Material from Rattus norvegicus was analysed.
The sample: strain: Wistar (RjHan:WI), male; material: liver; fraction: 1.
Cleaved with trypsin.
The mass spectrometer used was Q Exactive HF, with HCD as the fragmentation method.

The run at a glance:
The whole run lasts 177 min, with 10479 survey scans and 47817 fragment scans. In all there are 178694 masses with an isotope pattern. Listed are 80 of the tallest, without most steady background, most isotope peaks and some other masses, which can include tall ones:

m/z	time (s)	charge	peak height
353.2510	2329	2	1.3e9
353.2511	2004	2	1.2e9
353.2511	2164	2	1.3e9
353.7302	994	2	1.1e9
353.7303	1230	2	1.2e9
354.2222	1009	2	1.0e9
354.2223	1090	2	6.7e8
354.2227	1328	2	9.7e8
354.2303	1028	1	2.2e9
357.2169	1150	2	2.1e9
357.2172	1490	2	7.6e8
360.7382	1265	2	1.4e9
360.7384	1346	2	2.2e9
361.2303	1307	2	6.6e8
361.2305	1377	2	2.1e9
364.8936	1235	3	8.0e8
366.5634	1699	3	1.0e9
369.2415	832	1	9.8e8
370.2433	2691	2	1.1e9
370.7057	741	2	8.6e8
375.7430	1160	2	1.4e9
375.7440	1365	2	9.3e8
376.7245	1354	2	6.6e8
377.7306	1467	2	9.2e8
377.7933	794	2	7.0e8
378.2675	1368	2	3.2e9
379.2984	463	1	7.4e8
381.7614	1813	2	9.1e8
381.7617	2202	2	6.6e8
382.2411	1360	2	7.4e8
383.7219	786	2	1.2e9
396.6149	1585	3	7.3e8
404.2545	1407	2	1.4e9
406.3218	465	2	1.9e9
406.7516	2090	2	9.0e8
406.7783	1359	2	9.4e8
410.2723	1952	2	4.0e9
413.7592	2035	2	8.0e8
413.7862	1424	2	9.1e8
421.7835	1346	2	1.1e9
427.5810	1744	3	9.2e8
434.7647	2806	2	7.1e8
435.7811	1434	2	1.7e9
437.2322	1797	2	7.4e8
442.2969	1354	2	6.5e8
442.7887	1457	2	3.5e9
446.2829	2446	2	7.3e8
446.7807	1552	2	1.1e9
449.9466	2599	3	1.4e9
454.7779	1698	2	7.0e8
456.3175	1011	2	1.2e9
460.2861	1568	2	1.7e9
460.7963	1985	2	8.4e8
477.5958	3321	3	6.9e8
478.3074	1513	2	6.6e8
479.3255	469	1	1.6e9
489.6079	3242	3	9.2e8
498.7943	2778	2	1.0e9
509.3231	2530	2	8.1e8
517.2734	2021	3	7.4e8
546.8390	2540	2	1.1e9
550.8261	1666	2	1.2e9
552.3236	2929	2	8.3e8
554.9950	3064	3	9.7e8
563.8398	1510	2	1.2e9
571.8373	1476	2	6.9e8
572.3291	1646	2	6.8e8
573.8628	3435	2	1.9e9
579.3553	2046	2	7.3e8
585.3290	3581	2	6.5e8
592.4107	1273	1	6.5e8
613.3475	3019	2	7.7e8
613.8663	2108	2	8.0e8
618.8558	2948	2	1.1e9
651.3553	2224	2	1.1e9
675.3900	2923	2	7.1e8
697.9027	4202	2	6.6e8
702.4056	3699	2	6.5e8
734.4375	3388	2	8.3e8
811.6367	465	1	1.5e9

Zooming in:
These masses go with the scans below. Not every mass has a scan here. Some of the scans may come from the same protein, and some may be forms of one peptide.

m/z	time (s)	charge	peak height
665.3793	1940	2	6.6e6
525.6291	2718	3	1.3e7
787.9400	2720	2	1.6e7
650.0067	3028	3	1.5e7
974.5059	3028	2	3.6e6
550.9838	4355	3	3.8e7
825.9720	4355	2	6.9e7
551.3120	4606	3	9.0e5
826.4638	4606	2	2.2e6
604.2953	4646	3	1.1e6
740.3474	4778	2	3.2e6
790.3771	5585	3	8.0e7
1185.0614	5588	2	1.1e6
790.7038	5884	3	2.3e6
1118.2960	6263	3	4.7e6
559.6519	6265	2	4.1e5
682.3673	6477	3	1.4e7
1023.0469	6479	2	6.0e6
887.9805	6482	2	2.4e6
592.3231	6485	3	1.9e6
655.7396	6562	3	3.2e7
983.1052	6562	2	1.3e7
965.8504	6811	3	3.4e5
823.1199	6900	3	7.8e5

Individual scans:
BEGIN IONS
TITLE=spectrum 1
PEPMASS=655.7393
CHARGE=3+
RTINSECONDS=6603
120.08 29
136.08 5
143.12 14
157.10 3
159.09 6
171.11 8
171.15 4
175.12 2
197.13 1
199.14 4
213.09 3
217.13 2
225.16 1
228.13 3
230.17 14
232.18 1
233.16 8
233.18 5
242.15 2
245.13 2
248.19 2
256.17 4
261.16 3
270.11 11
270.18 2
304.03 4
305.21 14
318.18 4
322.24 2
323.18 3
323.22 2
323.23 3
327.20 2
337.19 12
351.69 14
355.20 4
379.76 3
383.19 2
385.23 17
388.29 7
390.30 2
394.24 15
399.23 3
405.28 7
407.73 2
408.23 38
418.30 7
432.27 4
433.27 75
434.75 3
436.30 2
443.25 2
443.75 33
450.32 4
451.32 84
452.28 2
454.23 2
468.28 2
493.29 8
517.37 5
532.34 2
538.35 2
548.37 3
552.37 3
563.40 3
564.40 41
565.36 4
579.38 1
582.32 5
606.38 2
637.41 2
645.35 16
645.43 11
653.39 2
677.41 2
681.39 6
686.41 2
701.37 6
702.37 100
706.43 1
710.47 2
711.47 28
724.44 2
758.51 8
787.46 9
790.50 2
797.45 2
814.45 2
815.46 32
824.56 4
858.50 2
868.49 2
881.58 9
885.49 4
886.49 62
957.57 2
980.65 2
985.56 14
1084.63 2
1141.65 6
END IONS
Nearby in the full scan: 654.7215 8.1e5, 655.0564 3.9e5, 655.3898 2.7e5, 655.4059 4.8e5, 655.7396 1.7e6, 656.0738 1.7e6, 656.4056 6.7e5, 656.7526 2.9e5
Best match: [+304.2071]-QPDGIAVVGIFLK[+304.2071] (almost certain, 99%)
Protein: Carbonic anhydrase 3 (Ca3, P14141)
Assignments: 120.08 is immonium F | 143.12 is GI-CO internal | 157.10 is VG internal | 171.11 is GI internal | 171.15 is VV-CO internal | 199.14 is VV internal | 213.09 is PD internal | 233.16 is IF-CO internal | 242.15 is GIA internal | 256.17 is VVG internal | 261.16 is IF internal | 270.11 is PDG internal | 270.18 is AVV internal | 305.21 is tag ion | 318.18 is GIF internal | 327.20 is AVVG internal | 383.19 is PDGI internal | 405.28 is a1 | 433.27 is b1 | 451.32 is y1 | 454.23 is PDGIA internal | 564.40 is y2 | 645.35 is b3 | 702.37 is b4 | 711.47 is y3 | 787.46 is a5 | 797.45 is b5-H2O | 815.46 is b5 | 824.56 is y4 | 858.50 is a6 | 868.49 is b6-H2O | 881.58 is y5 | 886.49 is b6 | 957.57 is a7 | 980.65 is y6 | 985.56 is b7 | 1084.63 is b8 | 1141.65 is b9

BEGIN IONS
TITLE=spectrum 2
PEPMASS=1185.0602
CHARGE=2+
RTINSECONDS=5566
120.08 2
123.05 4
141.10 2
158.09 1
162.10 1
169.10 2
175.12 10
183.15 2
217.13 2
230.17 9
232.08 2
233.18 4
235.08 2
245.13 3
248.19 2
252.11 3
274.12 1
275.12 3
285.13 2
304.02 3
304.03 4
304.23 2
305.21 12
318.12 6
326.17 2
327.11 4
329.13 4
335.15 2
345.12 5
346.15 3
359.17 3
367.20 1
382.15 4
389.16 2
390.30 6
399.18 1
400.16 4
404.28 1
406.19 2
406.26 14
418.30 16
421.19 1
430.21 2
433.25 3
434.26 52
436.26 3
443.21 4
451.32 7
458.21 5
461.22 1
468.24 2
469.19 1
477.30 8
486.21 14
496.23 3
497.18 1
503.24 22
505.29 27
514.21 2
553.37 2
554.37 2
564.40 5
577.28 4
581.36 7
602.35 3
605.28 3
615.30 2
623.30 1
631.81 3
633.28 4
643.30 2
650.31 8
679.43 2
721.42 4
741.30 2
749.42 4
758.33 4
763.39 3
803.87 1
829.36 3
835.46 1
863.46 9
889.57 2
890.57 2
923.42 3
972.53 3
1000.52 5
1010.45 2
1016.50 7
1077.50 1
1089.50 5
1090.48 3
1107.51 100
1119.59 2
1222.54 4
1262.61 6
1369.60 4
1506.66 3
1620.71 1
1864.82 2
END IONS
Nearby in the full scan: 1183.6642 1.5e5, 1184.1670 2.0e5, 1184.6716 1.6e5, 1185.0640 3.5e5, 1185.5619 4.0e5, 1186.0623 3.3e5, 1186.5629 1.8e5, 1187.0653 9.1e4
Best match: [+304.2071]-EAPFNHFDPSC[+57.0215]LFPAC[+57.0215]R (almost certain, 99%)
Protein: Carbonic anhydrase 3 (Ca3, P14141)
Assignments: 120.08 is immonium F | 141.10 is AP-CO internal | 158.09 is y1-NH3 | 169.10 is AP internal | 175.12 is y1 | 217.13 is PF-CO internal | 232.08 is AC[+57.0215] internal | 245.13 is PF internal | 252.11 is NH internal | 274.12 is C[+57.0215]L internal | 285.13 is HF internal | 305.21 is tag ion | 318.12 is y2-NH3 | 327.11 is PSC[+57.0215]-H2O internal | 329.13 is PAC[+57.0215] internal | 335.15 is y2 | 345.12 is PSC[+57.0215] internal | 359.17 is PFN internal | 389.16 is y3-NH3 | 399.18 is FNH internal | 400.16 is HFD internal | 406.19 is y3 | 406.26 is a1 | 421.19 is C[+57.0215]LF internal | 430.21 is APFN internal | 434.26 is b1 | 458.21 is PSC[+57.0215]L internal | 477.30 is a2 | 486.21 is y4-NH3 | 496.23 is PFNH internal | 503.24 is y4 | 505.29 is b2 | 514.21 is NHFD internal | 602.35 is b3 | 605.28 is PSC[+57.0215]LF internal | 623.30 is b8-NH3++ | 631.81 is b8++ | 633.28 is y5-NH3 | 643.30 is PFNHF internal | 650.31 is y5 | 721.42 is a4 | 749.42 is b4 | 758.33 is PFNHFD internal | 763.39 is y6 | 803.87 is b11++ | 835.46 is a5 | 863.46 is b5 | 923.42 is y7 | 972.53 is a6 | 1000.52 is b6 | 1010.45 is y8 | 1089.50 is y9-H2O | 1090.48 is y9-NH3 | 1107.51 is y9 | 1222.54 is y10 | 1262.61 is b8 | 1369.60 is y11 | 1506.66 is y12 | 1620.71 is y13 | 1864.82 is y15

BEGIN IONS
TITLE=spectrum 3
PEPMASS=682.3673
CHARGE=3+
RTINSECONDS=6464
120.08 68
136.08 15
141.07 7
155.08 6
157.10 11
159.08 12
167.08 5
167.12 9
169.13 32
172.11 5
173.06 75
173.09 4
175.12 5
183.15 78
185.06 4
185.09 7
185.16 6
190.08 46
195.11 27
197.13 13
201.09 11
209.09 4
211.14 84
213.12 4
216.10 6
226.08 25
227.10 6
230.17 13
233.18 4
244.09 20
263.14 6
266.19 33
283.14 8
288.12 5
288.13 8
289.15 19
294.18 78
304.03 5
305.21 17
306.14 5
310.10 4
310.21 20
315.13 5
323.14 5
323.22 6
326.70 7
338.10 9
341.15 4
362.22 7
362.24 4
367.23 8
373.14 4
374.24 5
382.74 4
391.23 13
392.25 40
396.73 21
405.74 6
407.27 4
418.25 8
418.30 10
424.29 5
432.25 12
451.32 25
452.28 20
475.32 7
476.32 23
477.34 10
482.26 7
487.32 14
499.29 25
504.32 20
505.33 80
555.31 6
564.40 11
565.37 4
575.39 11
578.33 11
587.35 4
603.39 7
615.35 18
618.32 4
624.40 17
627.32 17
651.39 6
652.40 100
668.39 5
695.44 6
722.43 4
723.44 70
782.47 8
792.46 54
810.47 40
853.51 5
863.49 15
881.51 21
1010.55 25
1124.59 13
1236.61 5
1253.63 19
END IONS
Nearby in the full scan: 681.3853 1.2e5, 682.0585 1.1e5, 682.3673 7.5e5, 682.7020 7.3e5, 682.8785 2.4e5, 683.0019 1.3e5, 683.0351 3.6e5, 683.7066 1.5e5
Best match: [+304.2071]-SLFASAENEPPVPLVGN (almost certain, 99%)
Protein: Carbonic anhydrase 3 (Ca3, P14141)
Assignments: 120.08 is immonium F | 141.07 is AS-H2O internal | 157.10 is VG internal | 159.08 is AS internal | 167.12 is PP-CO internal | 169.13 is PV-CO internal | 173.06 is y2-NH3 | 173.09 is AE-CO internal | 183.15 is PL-CO internal | 190.08 is y2 | 195.11 is PP internal | 197.13 is PV internal | 201.09 is AE internal | 209.09 is EP-H2O internal | 211.14 is PL internal | 216.10 is EN-CO internal | 226.08 is EN-H2O internal | 227.10 is EP internal | 244.09 is EN internal | 288.12 is SAE internal | 288.13 is FAS-H2O internal | 289.15 is y3 | 294.18 is PPV internal | 305.21 is tag ion | 306.14 is FAS internal | 310.21 is VPL internal | 315.13 is AEN internal | 323.14 is NEP-H2O internal | 341.15 is NEP internal | 367.23 is PLVG internal | 373.14 is ENE internal | 391.23 is PPVP internal | 392.25 is b1 | 407.27 is PVPL internal | 477.34 is a2 | 482.26 is y5-NH3 | 487.32 is b2-H2O | 499.29 is y5 | 504.32 is PPVPL internal | 505.33 is b2 | 603.39 is PPVPLV internal | 624.40 is a3 | 652.40 is b3 | 695.44 is a4 | 723.44 is b4 | 782.47 is a5 | 792.46 is y8 | 810.47 is b5 | 853.51 is a6 | 863.49 is b6-H2O | 881.51 is b6 | 1010.55 is b7 | 1124.59 is b8 | 1236.61 is b9-NH3 | 1253.63 is b9

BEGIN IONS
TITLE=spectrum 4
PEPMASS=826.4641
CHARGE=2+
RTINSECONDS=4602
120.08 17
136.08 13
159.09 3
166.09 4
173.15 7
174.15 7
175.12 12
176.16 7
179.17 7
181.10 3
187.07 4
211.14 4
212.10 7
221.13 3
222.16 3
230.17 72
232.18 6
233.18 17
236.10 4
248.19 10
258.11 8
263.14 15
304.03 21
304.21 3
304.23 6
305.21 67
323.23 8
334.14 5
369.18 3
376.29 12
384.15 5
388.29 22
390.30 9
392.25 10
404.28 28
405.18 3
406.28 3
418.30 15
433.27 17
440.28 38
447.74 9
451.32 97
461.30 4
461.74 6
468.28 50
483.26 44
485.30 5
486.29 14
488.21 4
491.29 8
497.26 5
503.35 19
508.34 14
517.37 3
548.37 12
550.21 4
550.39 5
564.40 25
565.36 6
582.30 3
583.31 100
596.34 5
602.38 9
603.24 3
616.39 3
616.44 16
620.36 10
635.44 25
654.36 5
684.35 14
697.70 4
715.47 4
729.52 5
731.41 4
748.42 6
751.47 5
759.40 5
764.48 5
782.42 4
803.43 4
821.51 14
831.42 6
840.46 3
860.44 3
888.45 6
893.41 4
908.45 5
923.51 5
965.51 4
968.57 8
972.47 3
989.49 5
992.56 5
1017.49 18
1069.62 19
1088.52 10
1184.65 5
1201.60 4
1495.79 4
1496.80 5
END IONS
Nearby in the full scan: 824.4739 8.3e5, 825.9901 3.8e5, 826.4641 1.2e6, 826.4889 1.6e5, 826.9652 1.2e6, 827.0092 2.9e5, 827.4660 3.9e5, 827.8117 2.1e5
Best match: [+304.2071]-YN[+0.9840]TFGEALK[+304.2071] (almost certain, 99%)
Protein: Carbonic anhydrase 3 (Ca3, P14141)
Assignments: 120.08 is immonium F | 136.08 is immonium Y | 258.11 is GEA internal | 305.21 is tag ion | 334.14 is FGE internal | 405.18 is FGEA internal | 440.28 is a1 | 451.32 is y1 | 468.28 is b1 | 564.40 is y2 | 583.31 is b2 | 635.44 is y3 | 684.35 is b3 | 764.48 is y4 | 803.43 is a4 | 821.51 is y5 | 831.42 is b4 | 860.44 is a5 | 888.45 is b5 | 968.57 is y6 | 989.49 is a6 | 1017.49 is b6 | 1069.62 is y7 | 1088.52 is b7 | 1184.65 is y8 | 1201.60 is b8

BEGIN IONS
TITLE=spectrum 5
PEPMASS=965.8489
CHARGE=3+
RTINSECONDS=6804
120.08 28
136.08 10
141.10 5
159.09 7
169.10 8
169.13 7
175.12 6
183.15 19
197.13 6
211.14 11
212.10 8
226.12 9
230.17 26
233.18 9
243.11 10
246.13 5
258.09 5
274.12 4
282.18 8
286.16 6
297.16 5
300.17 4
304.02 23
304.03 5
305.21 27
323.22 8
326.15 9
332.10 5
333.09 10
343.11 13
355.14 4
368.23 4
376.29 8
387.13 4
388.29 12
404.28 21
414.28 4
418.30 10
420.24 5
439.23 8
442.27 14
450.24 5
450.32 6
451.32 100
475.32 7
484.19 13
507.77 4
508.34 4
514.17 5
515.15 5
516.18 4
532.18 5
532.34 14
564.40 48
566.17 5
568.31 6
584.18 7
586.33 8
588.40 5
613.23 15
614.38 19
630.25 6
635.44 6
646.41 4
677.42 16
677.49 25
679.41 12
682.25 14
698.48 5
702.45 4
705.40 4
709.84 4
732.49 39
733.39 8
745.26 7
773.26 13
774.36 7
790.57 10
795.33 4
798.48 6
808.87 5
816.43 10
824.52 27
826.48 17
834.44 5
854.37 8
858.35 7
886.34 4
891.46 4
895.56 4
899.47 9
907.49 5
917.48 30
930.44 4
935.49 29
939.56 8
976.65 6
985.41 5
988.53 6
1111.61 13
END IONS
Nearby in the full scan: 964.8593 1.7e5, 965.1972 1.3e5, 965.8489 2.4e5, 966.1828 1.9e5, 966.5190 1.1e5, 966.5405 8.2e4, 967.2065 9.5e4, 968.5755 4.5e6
Best match: [+304.2071]-HGSFTTPPC[+57.0215]EEC[+57.0215]IVWLLLK[+304.2071] (almost certain, 99%)
Protein: Carbonic anhydrase 3 (Ca3, P14141)
Assignments: 120.08 is immonium F | 159.09 is immonium W | 305.21 is tag ion | 355.14 is PPC[+57.0215] internal | 387.13 is PC[+57.0215]E internal | 414.28 is a1 | 442.27 is b1 | 451.32 is y1 | 484.19 is PPC[+57.0215]E internal | 507.77 is b7-H2O++ | 516.18 is PC[+57.0215]EE internal | 564.40 is y2 | 586.33 is b3 | 613.23 is PPC[+57.0215]EE internal | 677.49 is y3 | 705.40 is a4 | 709.84 is b10++ | 733.39 is b4 | 773.26 is PPC[+57.0215]EEC[+57.0215] internal | 774.36 is b11++ | 790.57 is y4 | 816.43 is b5-H2O | 834.44 is b5 | 854.37 is b12++ | 907.49 is a6 | 917.48 is b6-H2O | 935.49 is b6 | 976.65 is y5

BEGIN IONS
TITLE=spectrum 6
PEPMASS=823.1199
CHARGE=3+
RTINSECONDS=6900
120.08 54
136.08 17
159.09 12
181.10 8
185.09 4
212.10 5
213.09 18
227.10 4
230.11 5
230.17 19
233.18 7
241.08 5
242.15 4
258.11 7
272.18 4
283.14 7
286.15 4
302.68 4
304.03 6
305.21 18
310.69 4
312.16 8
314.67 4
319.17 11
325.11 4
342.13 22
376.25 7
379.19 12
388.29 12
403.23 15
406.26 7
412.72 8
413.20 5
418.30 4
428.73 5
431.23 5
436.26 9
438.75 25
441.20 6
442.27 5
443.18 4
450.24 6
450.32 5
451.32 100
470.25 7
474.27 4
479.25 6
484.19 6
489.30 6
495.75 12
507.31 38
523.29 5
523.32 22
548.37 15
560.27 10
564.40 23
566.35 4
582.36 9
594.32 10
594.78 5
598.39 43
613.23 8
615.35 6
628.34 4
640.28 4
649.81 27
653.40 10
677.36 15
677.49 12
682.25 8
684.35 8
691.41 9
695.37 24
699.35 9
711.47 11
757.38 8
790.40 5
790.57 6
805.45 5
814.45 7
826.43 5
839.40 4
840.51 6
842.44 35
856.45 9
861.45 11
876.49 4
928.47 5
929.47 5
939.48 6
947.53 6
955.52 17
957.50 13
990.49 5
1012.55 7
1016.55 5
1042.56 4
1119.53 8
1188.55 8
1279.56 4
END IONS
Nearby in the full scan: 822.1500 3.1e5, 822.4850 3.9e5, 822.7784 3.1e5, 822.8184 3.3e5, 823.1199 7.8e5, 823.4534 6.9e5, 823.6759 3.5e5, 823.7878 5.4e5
Against scan 5, the neutral mass is about 428.19 Da lighter. Shared peaks include scan 5's y1, y2, y3 and y4. Shifted by that mass: scan 5's b5 to 406.26 (b1 here), b6 to 507.31 (b2 here).
Best match: [+304.2071]-TTPPC[+57.0215]EEC[+57.0215]IVWLLLK[+304.2071] (highly likely, 90%)
Protein: Carbonic anhydrase 3 (Ca3, P14141)
Assignments: 159.09 is immonium W | 305.21 is tag ion | 406.26 is b1 | 451.32 is y1 | 484.19 is PPC[+57.0215]E internal | 489.30 is b2-H2O | 507.31 is b2 | 564.40 is y2 | 613.23 is PPC[+57.0215]EE internal | 677.49 is y3 | 790.57 is y4 | 861.45 is b5 | 990.49 is b6 | 1119.53 is b7 | 1279.56 is b8

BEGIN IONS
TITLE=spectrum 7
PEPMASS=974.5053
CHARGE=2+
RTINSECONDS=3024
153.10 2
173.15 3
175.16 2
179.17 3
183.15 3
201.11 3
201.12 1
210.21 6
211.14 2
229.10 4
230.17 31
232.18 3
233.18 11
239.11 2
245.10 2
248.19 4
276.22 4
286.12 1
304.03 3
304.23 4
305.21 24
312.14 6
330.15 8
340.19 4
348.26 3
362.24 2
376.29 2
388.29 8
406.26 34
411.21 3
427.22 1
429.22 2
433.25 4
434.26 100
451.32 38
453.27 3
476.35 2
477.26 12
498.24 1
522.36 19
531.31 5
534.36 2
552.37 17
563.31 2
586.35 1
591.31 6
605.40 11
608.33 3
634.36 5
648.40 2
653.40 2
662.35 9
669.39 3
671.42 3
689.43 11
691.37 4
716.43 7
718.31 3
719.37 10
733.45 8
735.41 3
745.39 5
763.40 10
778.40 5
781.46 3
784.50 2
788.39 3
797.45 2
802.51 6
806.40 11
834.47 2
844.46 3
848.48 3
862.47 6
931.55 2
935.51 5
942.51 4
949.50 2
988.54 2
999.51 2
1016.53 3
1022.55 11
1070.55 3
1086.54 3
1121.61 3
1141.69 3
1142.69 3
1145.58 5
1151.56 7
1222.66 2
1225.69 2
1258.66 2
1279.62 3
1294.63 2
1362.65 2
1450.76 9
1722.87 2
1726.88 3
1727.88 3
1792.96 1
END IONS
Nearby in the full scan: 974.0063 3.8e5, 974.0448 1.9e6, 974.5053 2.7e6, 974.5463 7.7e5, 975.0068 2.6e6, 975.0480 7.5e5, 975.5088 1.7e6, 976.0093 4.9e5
Best match: [+304.2071]-EPMTVSSDQM[+15.9949]AK[+304.2071] (almost certain, 99%)
Protein: Carbonic anhydrase 3 (Ca3, P14141)
Assignments: 201.11 is PM-CO internal | 201.12 is TV internal | 229.10 is PM internal | 305.21 is tag ion | 312.14 is PMT-H2O internal | 330.15 is PMT internal | 406.26 is a1 | 429.22 is PMTV internal | 434.26 is b1 | 451.32 is y1 | 522.36 is y2 | 531.31 is b2 | 605.40 is y3-CH4SO | 634.36 is a3 | 662.35 is b3 | 669.39 is y3 | 733.45 is y4-CH4SO | 735.41 is a4 | 745.39 is b4-H2O | 763.40 is b4 | 797.45 is y4 | 834.47 is a5 | 844.46 is b5-H2O | 848.48 is y5-CH4SO | 862.47 is b5 | 935.51 is y6-CH4SO | 942.51 is precursor-CH4SO++ | 949.50 is b6 | 999.51 is y6 | 1022.55 is y7-CH4SO | 1086.54 is y7 | 1121.61 is y8-CH4SO | 1151.56 is b8 | 1222.66 is y9-CH4SO | 1279.62 is b9 | 1362.65 is b10-CH4SO | 1450.76 is y11-CH4SO
Further peaks fit a co-eluting peptide: [+304.2071]-GDNQSPIELHTK[+304.2071] (2+, m/z 974.04): 477.26 is b2 | 552.37 is y2 | 591.31 is b3 | 689.43 is y3 | 719.37 is b4 | 802.51 is y4 | 806.40 is b5 | 931.55 is y5 | 1016.53 is b7 | 1141.69 is y7 | 1145.58 is b8 | 1258.66 is b9

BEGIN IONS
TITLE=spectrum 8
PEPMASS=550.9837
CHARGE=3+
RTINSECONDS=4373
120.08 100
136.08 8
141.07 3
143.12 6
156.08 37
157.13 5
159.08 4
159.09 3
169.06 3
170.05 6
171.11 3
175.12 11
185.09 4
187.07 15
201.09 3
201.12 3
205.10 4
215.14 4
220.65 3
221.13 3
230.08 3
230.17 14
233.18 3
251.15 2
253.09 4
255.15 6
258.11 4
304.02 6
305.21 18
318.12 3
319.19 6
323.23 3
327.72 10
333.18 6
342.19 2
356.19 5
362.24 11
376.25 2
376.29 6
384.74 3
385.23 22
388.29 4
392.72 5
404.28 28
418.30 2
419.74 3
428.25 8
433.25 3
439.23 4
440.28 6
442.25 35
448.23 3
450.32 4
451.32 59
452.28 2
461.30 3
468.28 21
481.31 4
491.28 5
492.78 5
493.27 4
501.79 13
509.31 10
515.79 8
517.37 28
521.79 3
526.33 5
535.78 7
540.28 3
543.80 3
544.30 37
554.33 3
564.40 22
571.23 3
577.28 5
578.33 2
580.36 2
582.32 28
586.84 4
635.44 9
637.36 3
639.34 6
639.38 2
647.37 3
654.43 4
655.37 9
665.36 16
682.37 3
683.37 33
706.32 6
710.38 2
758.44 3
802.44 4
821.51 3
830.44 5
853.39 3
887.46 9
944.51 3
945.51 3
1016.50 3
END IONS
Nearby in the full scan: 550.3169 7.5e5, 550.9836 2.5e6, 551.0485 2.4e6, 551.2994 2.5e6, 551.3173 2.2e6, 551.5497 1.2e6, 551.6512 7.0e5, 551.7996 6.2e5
Relative to scan 4, the neutral mass is about 0.98 Da lighter. The peaks in common include scan 4's b1, y1, y2, y3 and y5. Shifted by that mass: that scan's b2 to 582.32, b3 to 683.37, b4 to 830.44, b5 to 887.46, b6 to 1016.50.
Best match: [+304.2071]-YNTFGEALK[+304.2071] (almost certain, 99%)
Protein: Carbonic anhydrase 3 (Ca3, P14141)
Assignments: 120.08 is immonium F | 136.08 is immonium Y | 258.11 is GEA internal | 305.21 is tag ion | 440.28 is a1 | 451.32 is y1 | 468.28 is b1 | 554.33 is a2 | 564.40 is y2 | 582.32 is b2 | 635.44 is y3 | 655.37 is a3 | 665.36 is b3-H2O | 683.37 is b3 | 802.44 is a4 | 821.51 is y5 | 830.44 is b4 | 887.46 is b5 | 1016.50 is b6

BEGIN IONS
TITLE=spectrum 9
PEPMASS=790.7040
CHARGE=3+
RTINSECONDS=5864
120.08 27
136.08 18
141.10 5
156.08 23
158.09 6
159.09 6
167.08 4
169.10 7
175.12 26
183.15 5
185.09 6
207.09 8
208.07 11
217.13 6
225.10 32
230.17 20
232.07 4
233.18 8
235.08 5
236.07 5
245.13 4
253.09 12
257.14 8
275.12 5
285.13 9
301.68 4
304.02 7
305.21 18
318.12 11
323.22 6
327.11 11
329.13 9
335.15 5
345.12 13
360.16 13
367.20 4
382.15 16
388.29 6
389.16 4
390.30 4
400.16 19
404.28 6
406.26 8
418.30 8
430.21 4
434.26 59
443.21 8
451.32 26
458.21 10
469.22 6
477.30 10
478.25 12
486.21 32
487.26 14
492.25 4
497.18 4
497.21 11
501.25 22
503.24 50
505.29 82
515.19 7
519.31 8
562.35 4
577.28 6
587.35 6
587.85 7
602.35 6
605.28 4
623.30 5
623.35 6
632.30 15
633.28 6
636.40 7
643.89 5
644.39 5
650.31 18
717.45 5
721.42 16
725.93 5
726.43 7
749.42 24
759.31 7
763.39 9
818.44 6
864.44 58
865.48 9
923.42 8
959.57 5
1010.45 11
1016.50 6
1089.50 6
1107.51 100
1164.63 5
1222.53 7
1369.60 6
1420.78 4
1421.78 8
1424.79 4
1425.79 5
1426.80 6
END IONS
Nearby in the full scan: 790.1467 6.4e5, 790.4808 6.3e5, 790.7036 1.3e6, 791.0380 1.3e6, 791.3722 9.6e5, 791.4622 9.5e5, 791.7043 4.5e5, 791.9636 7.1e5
Against scan 2, this peptide measures about 0.98 Da heavier. Shared peaks include that scan's y4, y5, y6, y7, y8, y9, y10 and y11. Moved by the same mass, divided by the ion's charge: that scan's b5 to 864.44, b8++ to 632.30.
Best match: [+304.2071]-EAPFN[+0.9840]HFDPSC[+57.0215]LFPAC[+57.0215]R (almost certain, 99%)
Protein: Carbonic anhydrase 3 (Ca3, P14141)
Assignments: 120.08 is immonium F | 141.10 is AP-CO internal | 158.09 is y1-NH3 | 167.08 is PS-H2O internal | 169.10 is AP internal | 175.12 is y1 | 185.09 is PS internal | 217.13 is PF-CO internal | 225.10 is N[+0.9840]H-CO internal | 232.07 is AC[+57.0215] internal | 245.13 is PF internal | 253.09 is N[+0.9840]H internal | 257.14 is HF-CO internal | 285.13 is HF internal | 305.21 is tag ion | 318.12 is y2-NH3 | 327.11 is PSC[+57.0215]-H2O internal | 329.13 is PAC[+57.0215] internal | 335.15 is y2 | 345.12 is PSC[+57.0215] internal | 360.16 is PFN[+0.9840] internal | 389.16 is y3-NH3 | 400.16 is FN[+0.9840]H internal | 406.26 is a1 | 434.26 is b1 | 458.21 is PSC[+57.0215]L internal | 477.30 is a2 | 486.21 is y4-NH3 | 492.25 is b6-H2O++ | 497.21 is y8-NH3++ | 501.25 is b6++ | 503.24 is y4 | 505.29 is b2 | 515.19 is N[+0.9840]HFD internal | 602.35 is b3 | 605.28 is PSC[+57.0215]LF internal | 623.30 is b8-H2O++ | 632.30 is b8++ | 633.28 is y5-NH3 | 650.31 is y5 | 721.42 is a4 | 749.42 is b4 | 759.31 is PFN[+0.9840]HFD internal | 763.39 is y6 | 864.44 is b5 | 923.42 is y7 | 1010.45 is y8 | 1089.50 is y9-H2O | 1107.51 is y9 | 1222.53 is y10 | 1369.60 is y11

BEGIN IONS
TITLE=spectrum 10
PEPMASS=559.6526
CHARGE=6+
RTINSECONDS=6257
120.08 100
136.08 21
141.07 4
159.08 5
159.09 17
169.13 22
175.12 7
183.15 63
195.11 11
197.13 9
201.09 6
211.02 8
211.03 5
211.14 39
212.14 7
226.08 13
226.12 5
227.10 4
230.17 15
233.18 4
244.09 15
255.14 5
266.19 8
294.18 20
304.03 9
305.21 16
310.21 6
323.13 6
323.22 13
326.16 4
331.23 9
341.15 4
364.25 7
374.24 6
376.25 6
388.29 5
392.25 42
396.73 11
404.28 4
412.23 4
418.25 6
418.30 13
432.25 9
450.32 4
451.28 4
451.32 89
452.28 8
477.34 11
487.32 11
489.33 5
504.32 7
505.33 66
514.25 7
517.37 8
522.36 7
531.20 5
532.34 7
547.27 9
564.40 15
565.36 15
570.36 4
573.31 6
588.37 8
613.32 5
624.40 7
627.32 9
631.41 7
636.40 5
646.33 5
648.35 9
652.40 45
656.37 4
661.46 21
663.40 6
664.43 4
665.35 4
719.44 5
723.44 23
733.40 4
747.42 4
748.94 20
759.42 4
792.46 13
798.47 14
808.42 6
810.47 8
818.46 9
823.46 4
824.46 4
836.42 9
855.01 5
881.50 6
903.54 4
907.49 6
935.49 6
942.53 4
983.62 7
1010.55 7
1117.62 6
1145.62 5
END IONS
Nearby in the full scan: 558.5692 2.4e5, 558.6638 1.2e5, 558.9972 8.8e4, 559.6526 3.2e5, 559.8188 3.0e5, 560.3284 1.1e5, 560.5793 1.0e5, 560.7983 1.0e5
Best match: [+304.2071]-SLFASAENEPPVPLVGNWRPPQPIK[+304.2071] with an M+1 precursor (almost certain, 99%)
Protein: Carbonic anhydrase 3 (Ca3, P14141)
Assignments: 120.08 is immonium F | 141.07 is AS-H2O internal | 159.08 is AS internal | 159.09 is immonium W | 169.13 is PV-CO internal | 183.15 is PL-CO internal | 195.11 is PP internal | 197.13 is PV internal | 201.09 is AE internal | 211.14 is PL internal | 226.08 is EN-H2O internal | 226.12 is PQ internal | 227.10 is EP internal | 244.09 is EN internal | 294.18 is PPV internal | 305.21 is tag ion | 310.21 is VPL internal | 323.13 is NEP-H2O internal | 331.23 is y3++ | 341.15 is NEP internal | 364.25 is a1 | 392.25 is b1 | 451.32 is y1 | 477.34 is a2 | 487.32 is b2-H2O | 504.32 is PPVPL internal | 505.33 is b2 | 514.25 is GNWR internal | 564.40 is y2 | 570.36 is y7++ | 624.40 is a3 | 652.40 is b3 | 661.46 is y3 | 663.40 is y8++ | 723.44 is b4 | 748.94 is y10++ | 792.46 is b5-H2O | 798.47 is y11++ | 810.47 is b5 | 824.46 is y19+++ | 855.01 is y12++ | 881.50 is b6 | 903.54 is y13++ | 983.62 is y6 | 1010.55 is b7

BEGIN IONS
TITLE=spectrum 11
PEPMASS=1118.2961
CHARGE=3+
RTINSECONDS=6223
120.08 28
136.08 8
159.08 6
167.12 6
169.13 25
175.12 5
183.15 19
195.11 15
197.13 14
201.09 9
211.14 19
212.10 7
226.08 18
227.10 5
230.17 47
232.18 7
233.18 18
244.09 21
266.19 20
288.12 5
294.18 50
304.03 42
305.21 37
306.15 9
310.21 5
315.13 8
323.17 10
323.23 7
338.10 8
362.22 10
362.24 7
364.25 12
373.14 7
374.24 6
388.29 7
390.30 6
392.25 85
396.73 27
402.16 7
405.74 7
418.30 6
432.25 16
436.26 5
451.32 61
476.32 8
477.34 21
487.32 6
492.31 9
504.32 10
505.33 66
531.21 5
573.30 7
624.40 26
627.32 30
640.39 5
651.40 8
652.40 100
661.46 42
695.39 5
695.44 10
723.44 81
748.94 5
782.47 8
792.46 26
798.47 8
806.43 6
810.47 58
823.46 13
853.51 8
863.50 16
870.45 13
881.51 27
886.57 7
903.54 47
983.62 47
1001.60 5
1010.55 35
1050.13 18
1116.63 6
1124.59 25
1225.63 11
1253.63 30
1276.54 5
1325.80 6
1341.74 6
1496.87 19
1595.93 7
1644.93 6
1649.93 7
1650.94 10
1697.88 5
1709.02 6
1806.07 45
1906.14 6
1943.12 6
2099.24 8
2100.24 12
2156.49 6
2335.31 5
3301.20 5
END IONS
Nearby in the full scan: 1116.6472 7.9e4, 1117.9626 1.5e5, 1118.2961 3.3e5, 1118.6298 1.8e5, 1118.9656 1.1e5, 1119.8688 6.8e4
Best match: [+304.2071]-SLFASAENEPPVPLVGNWRPPQPIK[+304.2071] with an M+1 precursor (almost certain, 99%)
Protein: Carbonic anhydrase 3 (Ca3, P14141)
Assignments: 120.08 is immonium F | 159.08 is AS internal | 167.12 is PP-CO internal | 169.13 is PV-CO internal | 183.15 is PL-CO internal | 195.11 is PP internal | 197.13 is PV internal | 201.09 is AE internal | 211.14 is PL internal | 226.08 is EN-H2O internal | 227.10 is EP internal | 244.09 is EN internal | 288.12 is SAE internal | 294.18 is PPV internal | 305.21 is tag ion | 306.15 is FAS internal | 310.21 is VPL internal | 315.13 is AEN internal | 323.17 is PPQ internal | 364.25 is a1 | 373.14 is ENE internal | 392.25 is b1 | 402.16 is SAEN internal | 436.26 is PQPI internal | 451.32 is y1 | 477.34 is a2 | 487.32 is b2-H2O | 492.31 is y6++ | 504.32 is PPVPL internal | 505.33 is b2 | 624.40 is a3 | 652.40 is b3 | 661.46 is y3 | 695.44 is a4 | 723.44 is b4 | 748.94 is y10++ | 782.47 is a5 | 792.46 is b5-H2O | 798.47 is y11++ | 810.47 is b5 | 853.51 is a6 | 863.50 is b6-H2O | 881.51 is b6 | 886.57 is y5 | 903.54 is y13++ | 983.62 is y6 | 1001.60 is y15++ | 1010.55 is b7 | 1050.13 is y16++ | 1124.59 is b8 | 1225.63 is a9 | 1253.63 is b9 | 1325.80 is y8 | 1341.74 is y22-H2O++ | 1496.87 is y10 | 1595.93 is y11 | 1709.02 is y12 | 1806.07 is y13 | 2099.24 is y16 | 2100.24 is y16 M+1

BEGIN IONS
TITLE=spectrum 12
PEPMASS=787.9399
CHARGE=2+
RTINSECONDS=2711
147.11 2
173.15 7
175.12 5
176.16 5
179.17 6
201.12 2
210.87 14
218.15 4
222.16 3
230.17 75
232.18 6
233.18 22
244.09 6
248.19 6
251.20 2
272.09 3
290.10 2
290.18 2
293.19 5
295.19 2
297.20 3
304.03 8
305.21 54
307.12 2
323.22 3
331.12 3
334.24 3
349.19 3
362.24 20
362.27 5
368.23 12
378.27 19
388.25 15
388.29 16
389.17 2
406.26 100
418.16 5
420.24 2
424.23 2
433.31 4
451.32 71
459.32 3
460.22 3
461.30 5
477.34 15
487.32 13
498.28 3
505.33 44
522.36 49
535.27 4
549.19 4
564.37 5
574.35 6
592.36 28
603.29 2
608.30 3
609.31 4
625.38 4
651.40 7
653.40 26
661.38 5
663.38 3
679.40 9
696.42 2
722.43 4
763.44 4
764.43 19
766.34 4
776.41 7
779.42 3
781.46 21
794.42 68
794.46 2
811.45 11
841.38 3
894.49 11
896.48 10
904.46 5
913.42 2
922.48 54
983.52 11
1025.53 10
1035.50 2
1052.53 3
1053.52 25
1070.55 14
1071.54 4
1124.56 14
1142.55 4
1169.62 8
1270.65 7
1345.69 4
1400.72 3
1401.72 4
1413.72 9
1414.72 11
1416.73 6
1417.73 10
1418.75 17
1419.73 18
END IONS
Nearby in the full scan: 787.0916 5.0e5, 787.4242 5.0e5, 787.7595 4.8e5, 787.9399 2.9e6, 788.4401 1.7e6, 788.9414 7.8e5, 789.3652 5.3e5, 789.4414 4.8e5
Best match: [+304.2071]-TVSSDQMAK[+304.2071] (almost certain, 99%)
Protein: Carbonic anhydrase 3 (Ca3, P14141)
Assignments: 244.09 is DQ internal | 272.09 is SSD-H2O internal | 290.10 is SSD internal | 305.21 is tag ion | 331.12 is SDQ internal | 378.27 is a1 | 389.17 is VSSD internal | 406.26 is b1 | 418.16 is SSDQ internal | 433.31 is y1-H2O | 451.32 is y1 | 477.34 is a2 | 487.32 is b2-H2O | 505.33 is b2 | 522.36 is y2 | 564.37 is a3 | 574.35 is b3-H2O | 592.36 is b3 | 651.40 is a4 | 653.40 is y3 | 661.38 is b4-H2O | 679.40 is b4 | 764.43 is y4-NH3 | 776.41 is b5-H2O | 779.42 is precursor-NH3++ | 781.46 is y4 | 794.42 is b5 | 894.49 is a6 | 896.48 is y5 | 904.46 is b6-H2O | 922.48 is b6 | 983.52 is y6 | 1025.53 is a7 | 1035.50 is b7-H2O | 1053.52 is b7 | 1070.55 is y7 | 1124.56 is b8 | 1169.62 is y8

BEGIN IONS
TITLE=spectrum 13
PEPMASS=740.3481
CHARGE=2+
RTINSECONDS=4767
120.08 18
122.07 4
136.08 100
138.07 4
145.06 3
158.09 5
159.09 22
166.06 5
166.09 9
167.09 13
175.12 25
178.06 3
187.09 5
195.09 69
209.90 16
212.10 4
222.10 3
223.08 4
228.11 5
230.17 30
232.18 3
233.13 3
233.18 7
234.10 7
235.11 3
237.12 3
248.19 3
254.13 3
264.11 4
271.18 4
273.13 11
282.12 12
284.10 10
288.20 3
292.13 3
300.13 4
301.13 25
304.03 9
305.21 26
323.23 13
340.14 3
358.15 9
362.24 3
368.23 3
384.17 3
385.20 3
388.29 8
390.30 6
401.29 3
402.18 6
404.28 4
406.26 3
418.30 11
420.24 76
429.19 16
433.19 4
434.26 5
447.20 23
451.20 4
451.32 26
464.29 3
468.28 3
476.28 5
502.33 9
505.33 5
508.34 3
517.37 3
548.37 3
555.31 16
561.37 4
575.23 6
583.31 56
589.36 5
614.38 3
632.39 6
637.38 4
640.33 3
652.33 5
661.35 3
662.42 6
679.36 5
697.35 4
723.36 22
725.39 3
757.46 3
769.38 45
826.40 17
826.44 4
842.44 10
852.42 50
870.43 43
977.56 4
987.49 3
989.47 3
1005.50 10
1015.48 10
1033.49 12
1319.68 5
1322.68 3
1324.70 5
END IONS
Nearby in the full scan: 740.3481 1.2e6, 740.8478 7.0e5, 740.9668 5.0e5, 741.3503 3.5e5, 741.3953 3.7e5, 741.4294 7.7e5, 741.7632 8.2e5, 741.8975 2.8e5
Best match: [+304.2071]-DYWTYHGSF (almost certain, 98%)
Protein: Carbonic anhydrase 3 (Ca3, P14141)
Assignments: 120.08 is immonium F | 136.08 is immonium Y | 145.06 is GS internal | 159.09 is immonium W | 166.09 is y1 | 167.09 is HG-CO internal | 195.09 is HG internal | 235.11 is y2-H2O | 264.11 is HGS-H2O internal | 273.13 is YH-CO internal | 282.12 is HGS internal | 292.13 is y3-H2O | 301.13 is YH internal | 305.21 is tag ion | 358.15 is YHG internal | 384.17 is TYH-H2O internal | 402.18 is TYH internal | 420.24 is b1 | 429.19 is y4-H2O | 433.19 is YWT-H2O internal | 447.20 is y4 | 451.20 is YWT internal | 555.31 is a2 | 583.31 is b2 | 769.38 is b3 | 842.44 is a4 | 852.42 is b4-H2O | 870.43 is b4 | 1005.50 is a5 | 1015.48 is b5-H2O | 1033.49 is b5

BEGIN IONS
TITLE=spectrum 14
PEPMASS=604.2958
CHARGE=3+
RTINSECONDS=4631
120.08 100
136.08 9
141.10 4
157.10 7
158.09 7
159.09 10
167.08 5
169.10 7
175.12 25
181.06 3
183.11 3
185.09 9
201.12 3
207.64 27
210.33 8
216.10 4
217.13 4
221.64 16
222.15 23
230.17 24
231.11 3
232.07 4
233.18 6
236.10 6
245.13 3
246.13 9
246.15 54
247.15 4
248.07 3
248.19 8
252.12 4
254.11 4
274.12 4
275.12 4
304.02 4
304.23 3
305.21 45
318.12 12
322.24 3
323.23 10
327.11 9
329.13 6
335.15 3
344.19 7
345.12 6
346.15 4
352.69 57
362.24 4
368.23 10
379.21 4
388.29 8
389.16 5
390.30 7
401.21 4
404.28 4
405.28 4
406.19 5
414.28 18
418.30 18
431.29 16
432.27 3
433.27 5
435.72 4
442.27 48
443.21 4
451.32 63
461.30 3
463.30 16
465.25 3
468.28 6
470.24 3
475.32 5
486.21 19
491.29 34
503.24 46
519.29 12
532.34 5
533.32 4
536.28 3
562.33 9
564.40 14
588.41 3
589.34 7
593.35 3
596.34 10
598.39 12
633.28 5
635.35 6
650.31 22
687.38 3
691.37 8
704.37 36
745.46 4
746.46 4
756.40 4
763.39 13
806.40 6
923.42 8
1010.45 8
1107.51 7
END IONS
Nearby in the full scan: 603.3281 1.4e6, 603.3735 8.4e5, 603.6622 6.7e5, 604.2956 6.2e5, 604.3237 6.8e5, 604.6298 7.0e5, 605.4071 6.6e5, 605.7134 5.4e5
Compared with scan 2, this peptide measures about 558.24 Da lighter. Shared peaks include scan 2's y2, y3, y4, y5, y6, y7, y8 and y9. Moved by the same mass, divided by the ion's charge: scan 2's b6 to 442.27 (b1 here), b8 to 704.37 (b3 here), b8++ to 352.69 (b3++ here).
Best match: [+304.2071]-HFDPSC[+57.0215]LFPAC[+57.0215]R (almost certain, 99%)
Protein: Carbonic anhydrase 3 (Ca3, P14141)
Assignments: 120.08 is immonium F | 141.10 is PA-CO internal | 157.10 is PS-CO internal | 158.09 is y1-NH3 | 167.08 is PS-H2O internal | 169.10 is PA internal | 175.12 is y1 | 185.09 is PS internal | 217.13 is FP-CO internal | 221.64 is b1++ | 232.07 is AC[+57.0215] internal | 245.13 is FP internal | 246.13 is C[+57.0215]L-CO internal | 248.07 is SC[+57.0215] internal | 252.12 is y4++ | 274.12 is C[+57.0215]L internal | 305.21 is tag ion | 318.12 is y2-NH3 | 327.11 is PSC[+57.0215]-H2O internal | 329.13 is PAC[+57.0215] internal | 335.15 is y2 | 345.12 is PSC[+57.0215] internal | 352.69 is b3++ | 389.16 is y3-NH3 | 401.21 is b4++ | 406.19 is y3 | 414.28 is a1 | 435.72 is b5-H2O++ | 442.27 is b1 | 486.21 is y4-NH3 | 503.24 is y4 | 589.34 is b2 | 633.28 is y5-NH3 | 650.31 is y5 | 704.37 is b3 | 763.39 is y6 | 923.42 is y7 | 1010.45 is y8 | 1107.51 is y9

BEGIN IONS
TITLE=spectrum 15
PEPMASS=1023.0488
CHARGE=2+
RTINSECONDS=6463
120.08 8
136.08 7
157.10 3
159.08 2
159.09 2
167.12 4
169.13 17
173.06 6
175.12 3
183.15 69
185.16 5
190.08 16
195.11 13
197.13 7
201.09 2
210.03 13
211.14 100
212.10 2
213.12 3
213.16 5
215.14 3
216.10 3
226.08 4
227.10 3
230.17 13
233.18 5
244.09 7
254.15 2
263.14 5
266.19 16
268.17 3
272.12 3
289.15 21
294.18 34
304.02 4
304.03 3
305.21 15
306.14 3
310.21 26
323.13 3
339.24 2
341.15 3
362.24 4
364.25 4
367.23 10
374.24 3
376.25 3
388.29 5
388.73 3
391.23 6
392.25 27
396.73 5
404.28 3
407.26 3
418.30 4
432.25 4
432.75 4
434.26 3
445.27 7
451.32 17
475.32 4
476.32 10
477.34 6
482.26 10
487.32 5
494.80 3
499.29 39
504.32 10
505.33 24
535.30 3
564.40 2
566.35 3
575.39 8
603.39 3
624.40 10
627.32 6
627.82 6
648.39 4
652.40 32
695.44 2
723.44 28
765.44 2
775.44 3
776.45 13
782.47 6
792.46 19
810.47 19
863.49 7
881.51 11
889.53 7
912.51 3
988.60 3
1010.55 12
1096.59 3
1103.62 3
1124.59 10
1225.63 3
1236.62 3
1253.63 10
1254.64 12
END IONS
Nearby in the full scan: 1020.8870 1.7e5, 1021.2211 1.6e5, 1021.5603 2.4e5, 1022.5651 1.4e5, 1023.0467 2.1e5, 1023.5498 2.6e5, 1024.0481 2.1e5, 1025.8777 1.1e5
The same neutral mass as scan 3, at another charge and at about the same time. Recurring here: scan 3's b6, b7, b8, b9, y2, y3, y5 and y8.
Best match: [+304.2071]-SLFASAENEPPVPLVGN (almost certain, 99%)
Protein: Carbonic anhydrase 3 (Ca3, P14141)
Assignments: 120.08 is immonium F | 173.06 is y2-NH3 | 190.08 is y2 | 272.12 is y3-NH3 | 289.15 is y3 | 294.18 is PPV internal | 305.21 is tag ion | 306.14 is FAS internal | 310.21 is VPL internal | 323.13 is NEP-H2O internal | 341.15 is NEP internal | 364.25 is a1 | 367.23 is PLVG internal | 391.23 is PPVP internal | 392.25 is b1 | 407.26 is PVPL internal | 477.34 is a2 | 482.26 is y5-NH3 | 487.32 is b2-H2O | 499.29 is y5 | 504.32 is PPVPL internal | 505.33 is b2 | 603.39 is PPVPLV internal | 624.40 is a3 | 652.40 is b3 | 695.44 is a4 | 723.44 is b4 | 775.44 is y8-NH3 | 782.47 is a5 | 792.46 is y8 | 810.47 is b5 | 863.49 is b6-H2O | 881.51 is b6 | 1010.55 is b7 | 1096.59 is a8 | 1124.59 is b8 | 1225.63 is a9 | 1236.62 is b9-NH3 | 1253.63 is b9 | 1254.64 is b9 M+1

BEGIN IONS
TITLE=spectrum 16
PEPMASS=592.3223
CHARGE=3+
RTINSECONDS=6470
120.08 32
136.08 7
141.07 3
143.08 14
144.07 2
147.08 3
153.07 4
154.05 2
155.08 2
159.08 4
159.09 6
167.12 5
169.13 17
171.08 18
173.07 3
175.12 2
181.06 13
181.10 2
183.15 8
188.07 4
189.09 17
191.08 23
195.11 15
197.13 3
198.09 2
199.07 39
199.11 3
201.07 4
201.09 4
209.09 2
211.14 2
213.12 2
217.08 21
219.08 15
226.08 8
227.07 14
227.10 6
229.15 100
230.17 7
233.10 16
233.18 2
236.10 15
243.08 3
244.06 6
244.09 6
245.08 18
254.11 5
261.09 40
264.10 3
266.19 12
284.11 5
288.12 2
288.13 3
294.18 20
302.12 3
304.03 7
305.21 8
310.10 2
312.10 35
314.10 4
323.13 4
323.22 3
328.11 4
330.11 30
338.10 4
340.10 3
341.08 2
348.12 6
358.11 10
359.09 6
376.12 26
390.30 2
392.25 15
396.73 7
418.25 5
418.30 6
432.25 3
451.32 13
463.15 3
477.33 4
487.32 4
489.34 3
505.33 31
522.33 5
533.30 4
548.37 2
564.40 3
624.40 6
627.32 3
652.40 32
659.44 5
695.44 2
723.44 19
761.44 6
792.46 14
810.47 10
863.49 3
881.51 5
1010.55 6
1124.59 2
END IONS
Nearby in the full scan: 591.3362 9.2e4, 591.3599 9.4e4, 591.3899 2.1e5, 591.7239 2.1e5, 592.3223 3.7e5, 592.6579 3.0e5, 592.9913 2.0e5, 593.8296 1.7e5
Compared with scan 3, this peptide measures about 270.13 Da lighter. Recurring here: that scan's b1, b2, b3, b4, b5, b6, b7 and b8. Shifted by that mass: that scan's y5 to 229.15 (y2 here), y8 to 522.33 (y5 here).
Best match: [+304.2071]-SLFASAENEPPVPL (almost certain, 99%)
Protein: Carbonic anhydrase 3 (Ca3, P14141)
Assignments: 120.08 is immonium F | 211.14 is y2-H2O | 229.15 is y2 | 288.12 is SAE internal | 294.18 is PPV internal | 305.21 is tag ion | 392.25 is b1 | 477.33 is a2 | 487.32 is b2-H2O | 505.33 is b2 | 522.33 is y5 | 624.40 is a3 | 652.40 is b3 | 695.44 is a4 | 723.44 is b4 | 792.46 is b5-H2O | 810.47 is b5 | 863.49 is b6-H2O | 881.51 is b6 | 1010.55 is b7 | 1124.59 is b8

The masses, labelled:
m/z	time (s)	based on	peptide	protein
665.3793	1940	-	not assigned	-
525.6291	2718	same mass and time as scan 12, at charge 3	[+304.2071]-TVSSDQMAK[+304.2071]	Ca3
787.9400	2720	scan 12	[+304.2071]-TVSSDQMAK[+304.2071]	Ca3
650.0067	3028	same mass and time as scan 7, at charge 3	[+304.2071]-EPMTVSSDQM[+15.9949]AK[+304.2071]	Ca3
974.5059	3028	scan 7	[+304.2071]-EPMTVSSDQM[+15.9949]AK[+304.2071]	Ca3
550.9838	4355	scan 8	[+304.2071]-YNTFGEALK[+304.2071]	Ca3
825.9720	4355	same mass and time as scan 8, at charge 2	[+304.2071]-YNTFGEALK[+304.2071]	Ca3
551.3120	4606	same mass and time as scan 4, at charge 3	[+304.2071]-YN[+0.9840]TFGEALK[+304.2071]	Ca3
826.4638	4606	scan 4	[+304.2071]-YN[+0.9840]TFGEALK[+304.2071]	Ca3
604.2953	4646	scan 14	[+304.2071]-HFDPSC[+57.0215]LFPAC[+57.0215]R	Ca3
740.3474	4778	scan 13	[+304.2071]-DYWTYHGSF	Ca3
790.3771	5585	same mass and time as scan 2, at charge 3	[+304.2071]-EAPFNHFDPSC[+57.0215]LFPAC[+57.0215]R	Ca3
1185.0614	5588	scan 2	[+304.2071]-EAPFNHFDPSC[+57.0215]LFPAC[+57.0215]R	Ca3
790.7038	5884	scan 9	[+304.2071]-EAPFN[+0.9840]HFDPSC[+57.0215]LFPAC[+57.0215]R	Ca3
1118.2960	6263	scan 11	[+304.2071]-SLFASAENEPPVPLVGNWRPPQPIK[+304.2071] with an M+1 precursor	Ca3
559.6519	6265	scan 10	[+304.2071]-SLFASAENEPPVPLVGNWRPPQPIK[+304.2071] with an M+1 precursor	Ca3
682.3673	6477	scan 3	[+304.2071]-SLFASAENEPPVPLVGN	Ca3
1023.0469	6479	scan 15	[+304.2071]-SLFASAENEPPVPLVGN	Ca3
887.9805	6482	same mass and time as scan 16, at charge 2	[+304.2071]-SLFASAENEPPVPL	Ca3
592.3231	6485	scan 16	[+304.2071]-SLFASAENEPPVPL	Ca3
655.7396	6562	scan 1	[+304.2071]-QPDGIAVVGIFLK[+304.2071]	Ca3
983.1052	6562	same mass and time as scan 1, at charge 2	[+304.2071]-QPDGIAVVGIFLK[+304.2071]	Ca3
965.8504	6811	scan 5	[+304.2071]-HGSFTTPPC[+57.0215]EEC[+57.0215]IVWLLLK[+304.2071]	Ca3
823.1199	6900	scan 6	[+304.2071]-TTPPC[+57.0215]EEC[+57.0215]IVWLLLK[+304.2071]	Ca3

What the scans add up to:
- Scans 1, 2, 3, 4, 5, 6, 7, 8, 9, 10, 11, 12, 13, 14, 15 and 16: 12 peptides of Carbonic anhydrase 3 (Ca3, P14141). These scans cover residues 127-148, 172-224 and 227-251 of its 260 residues.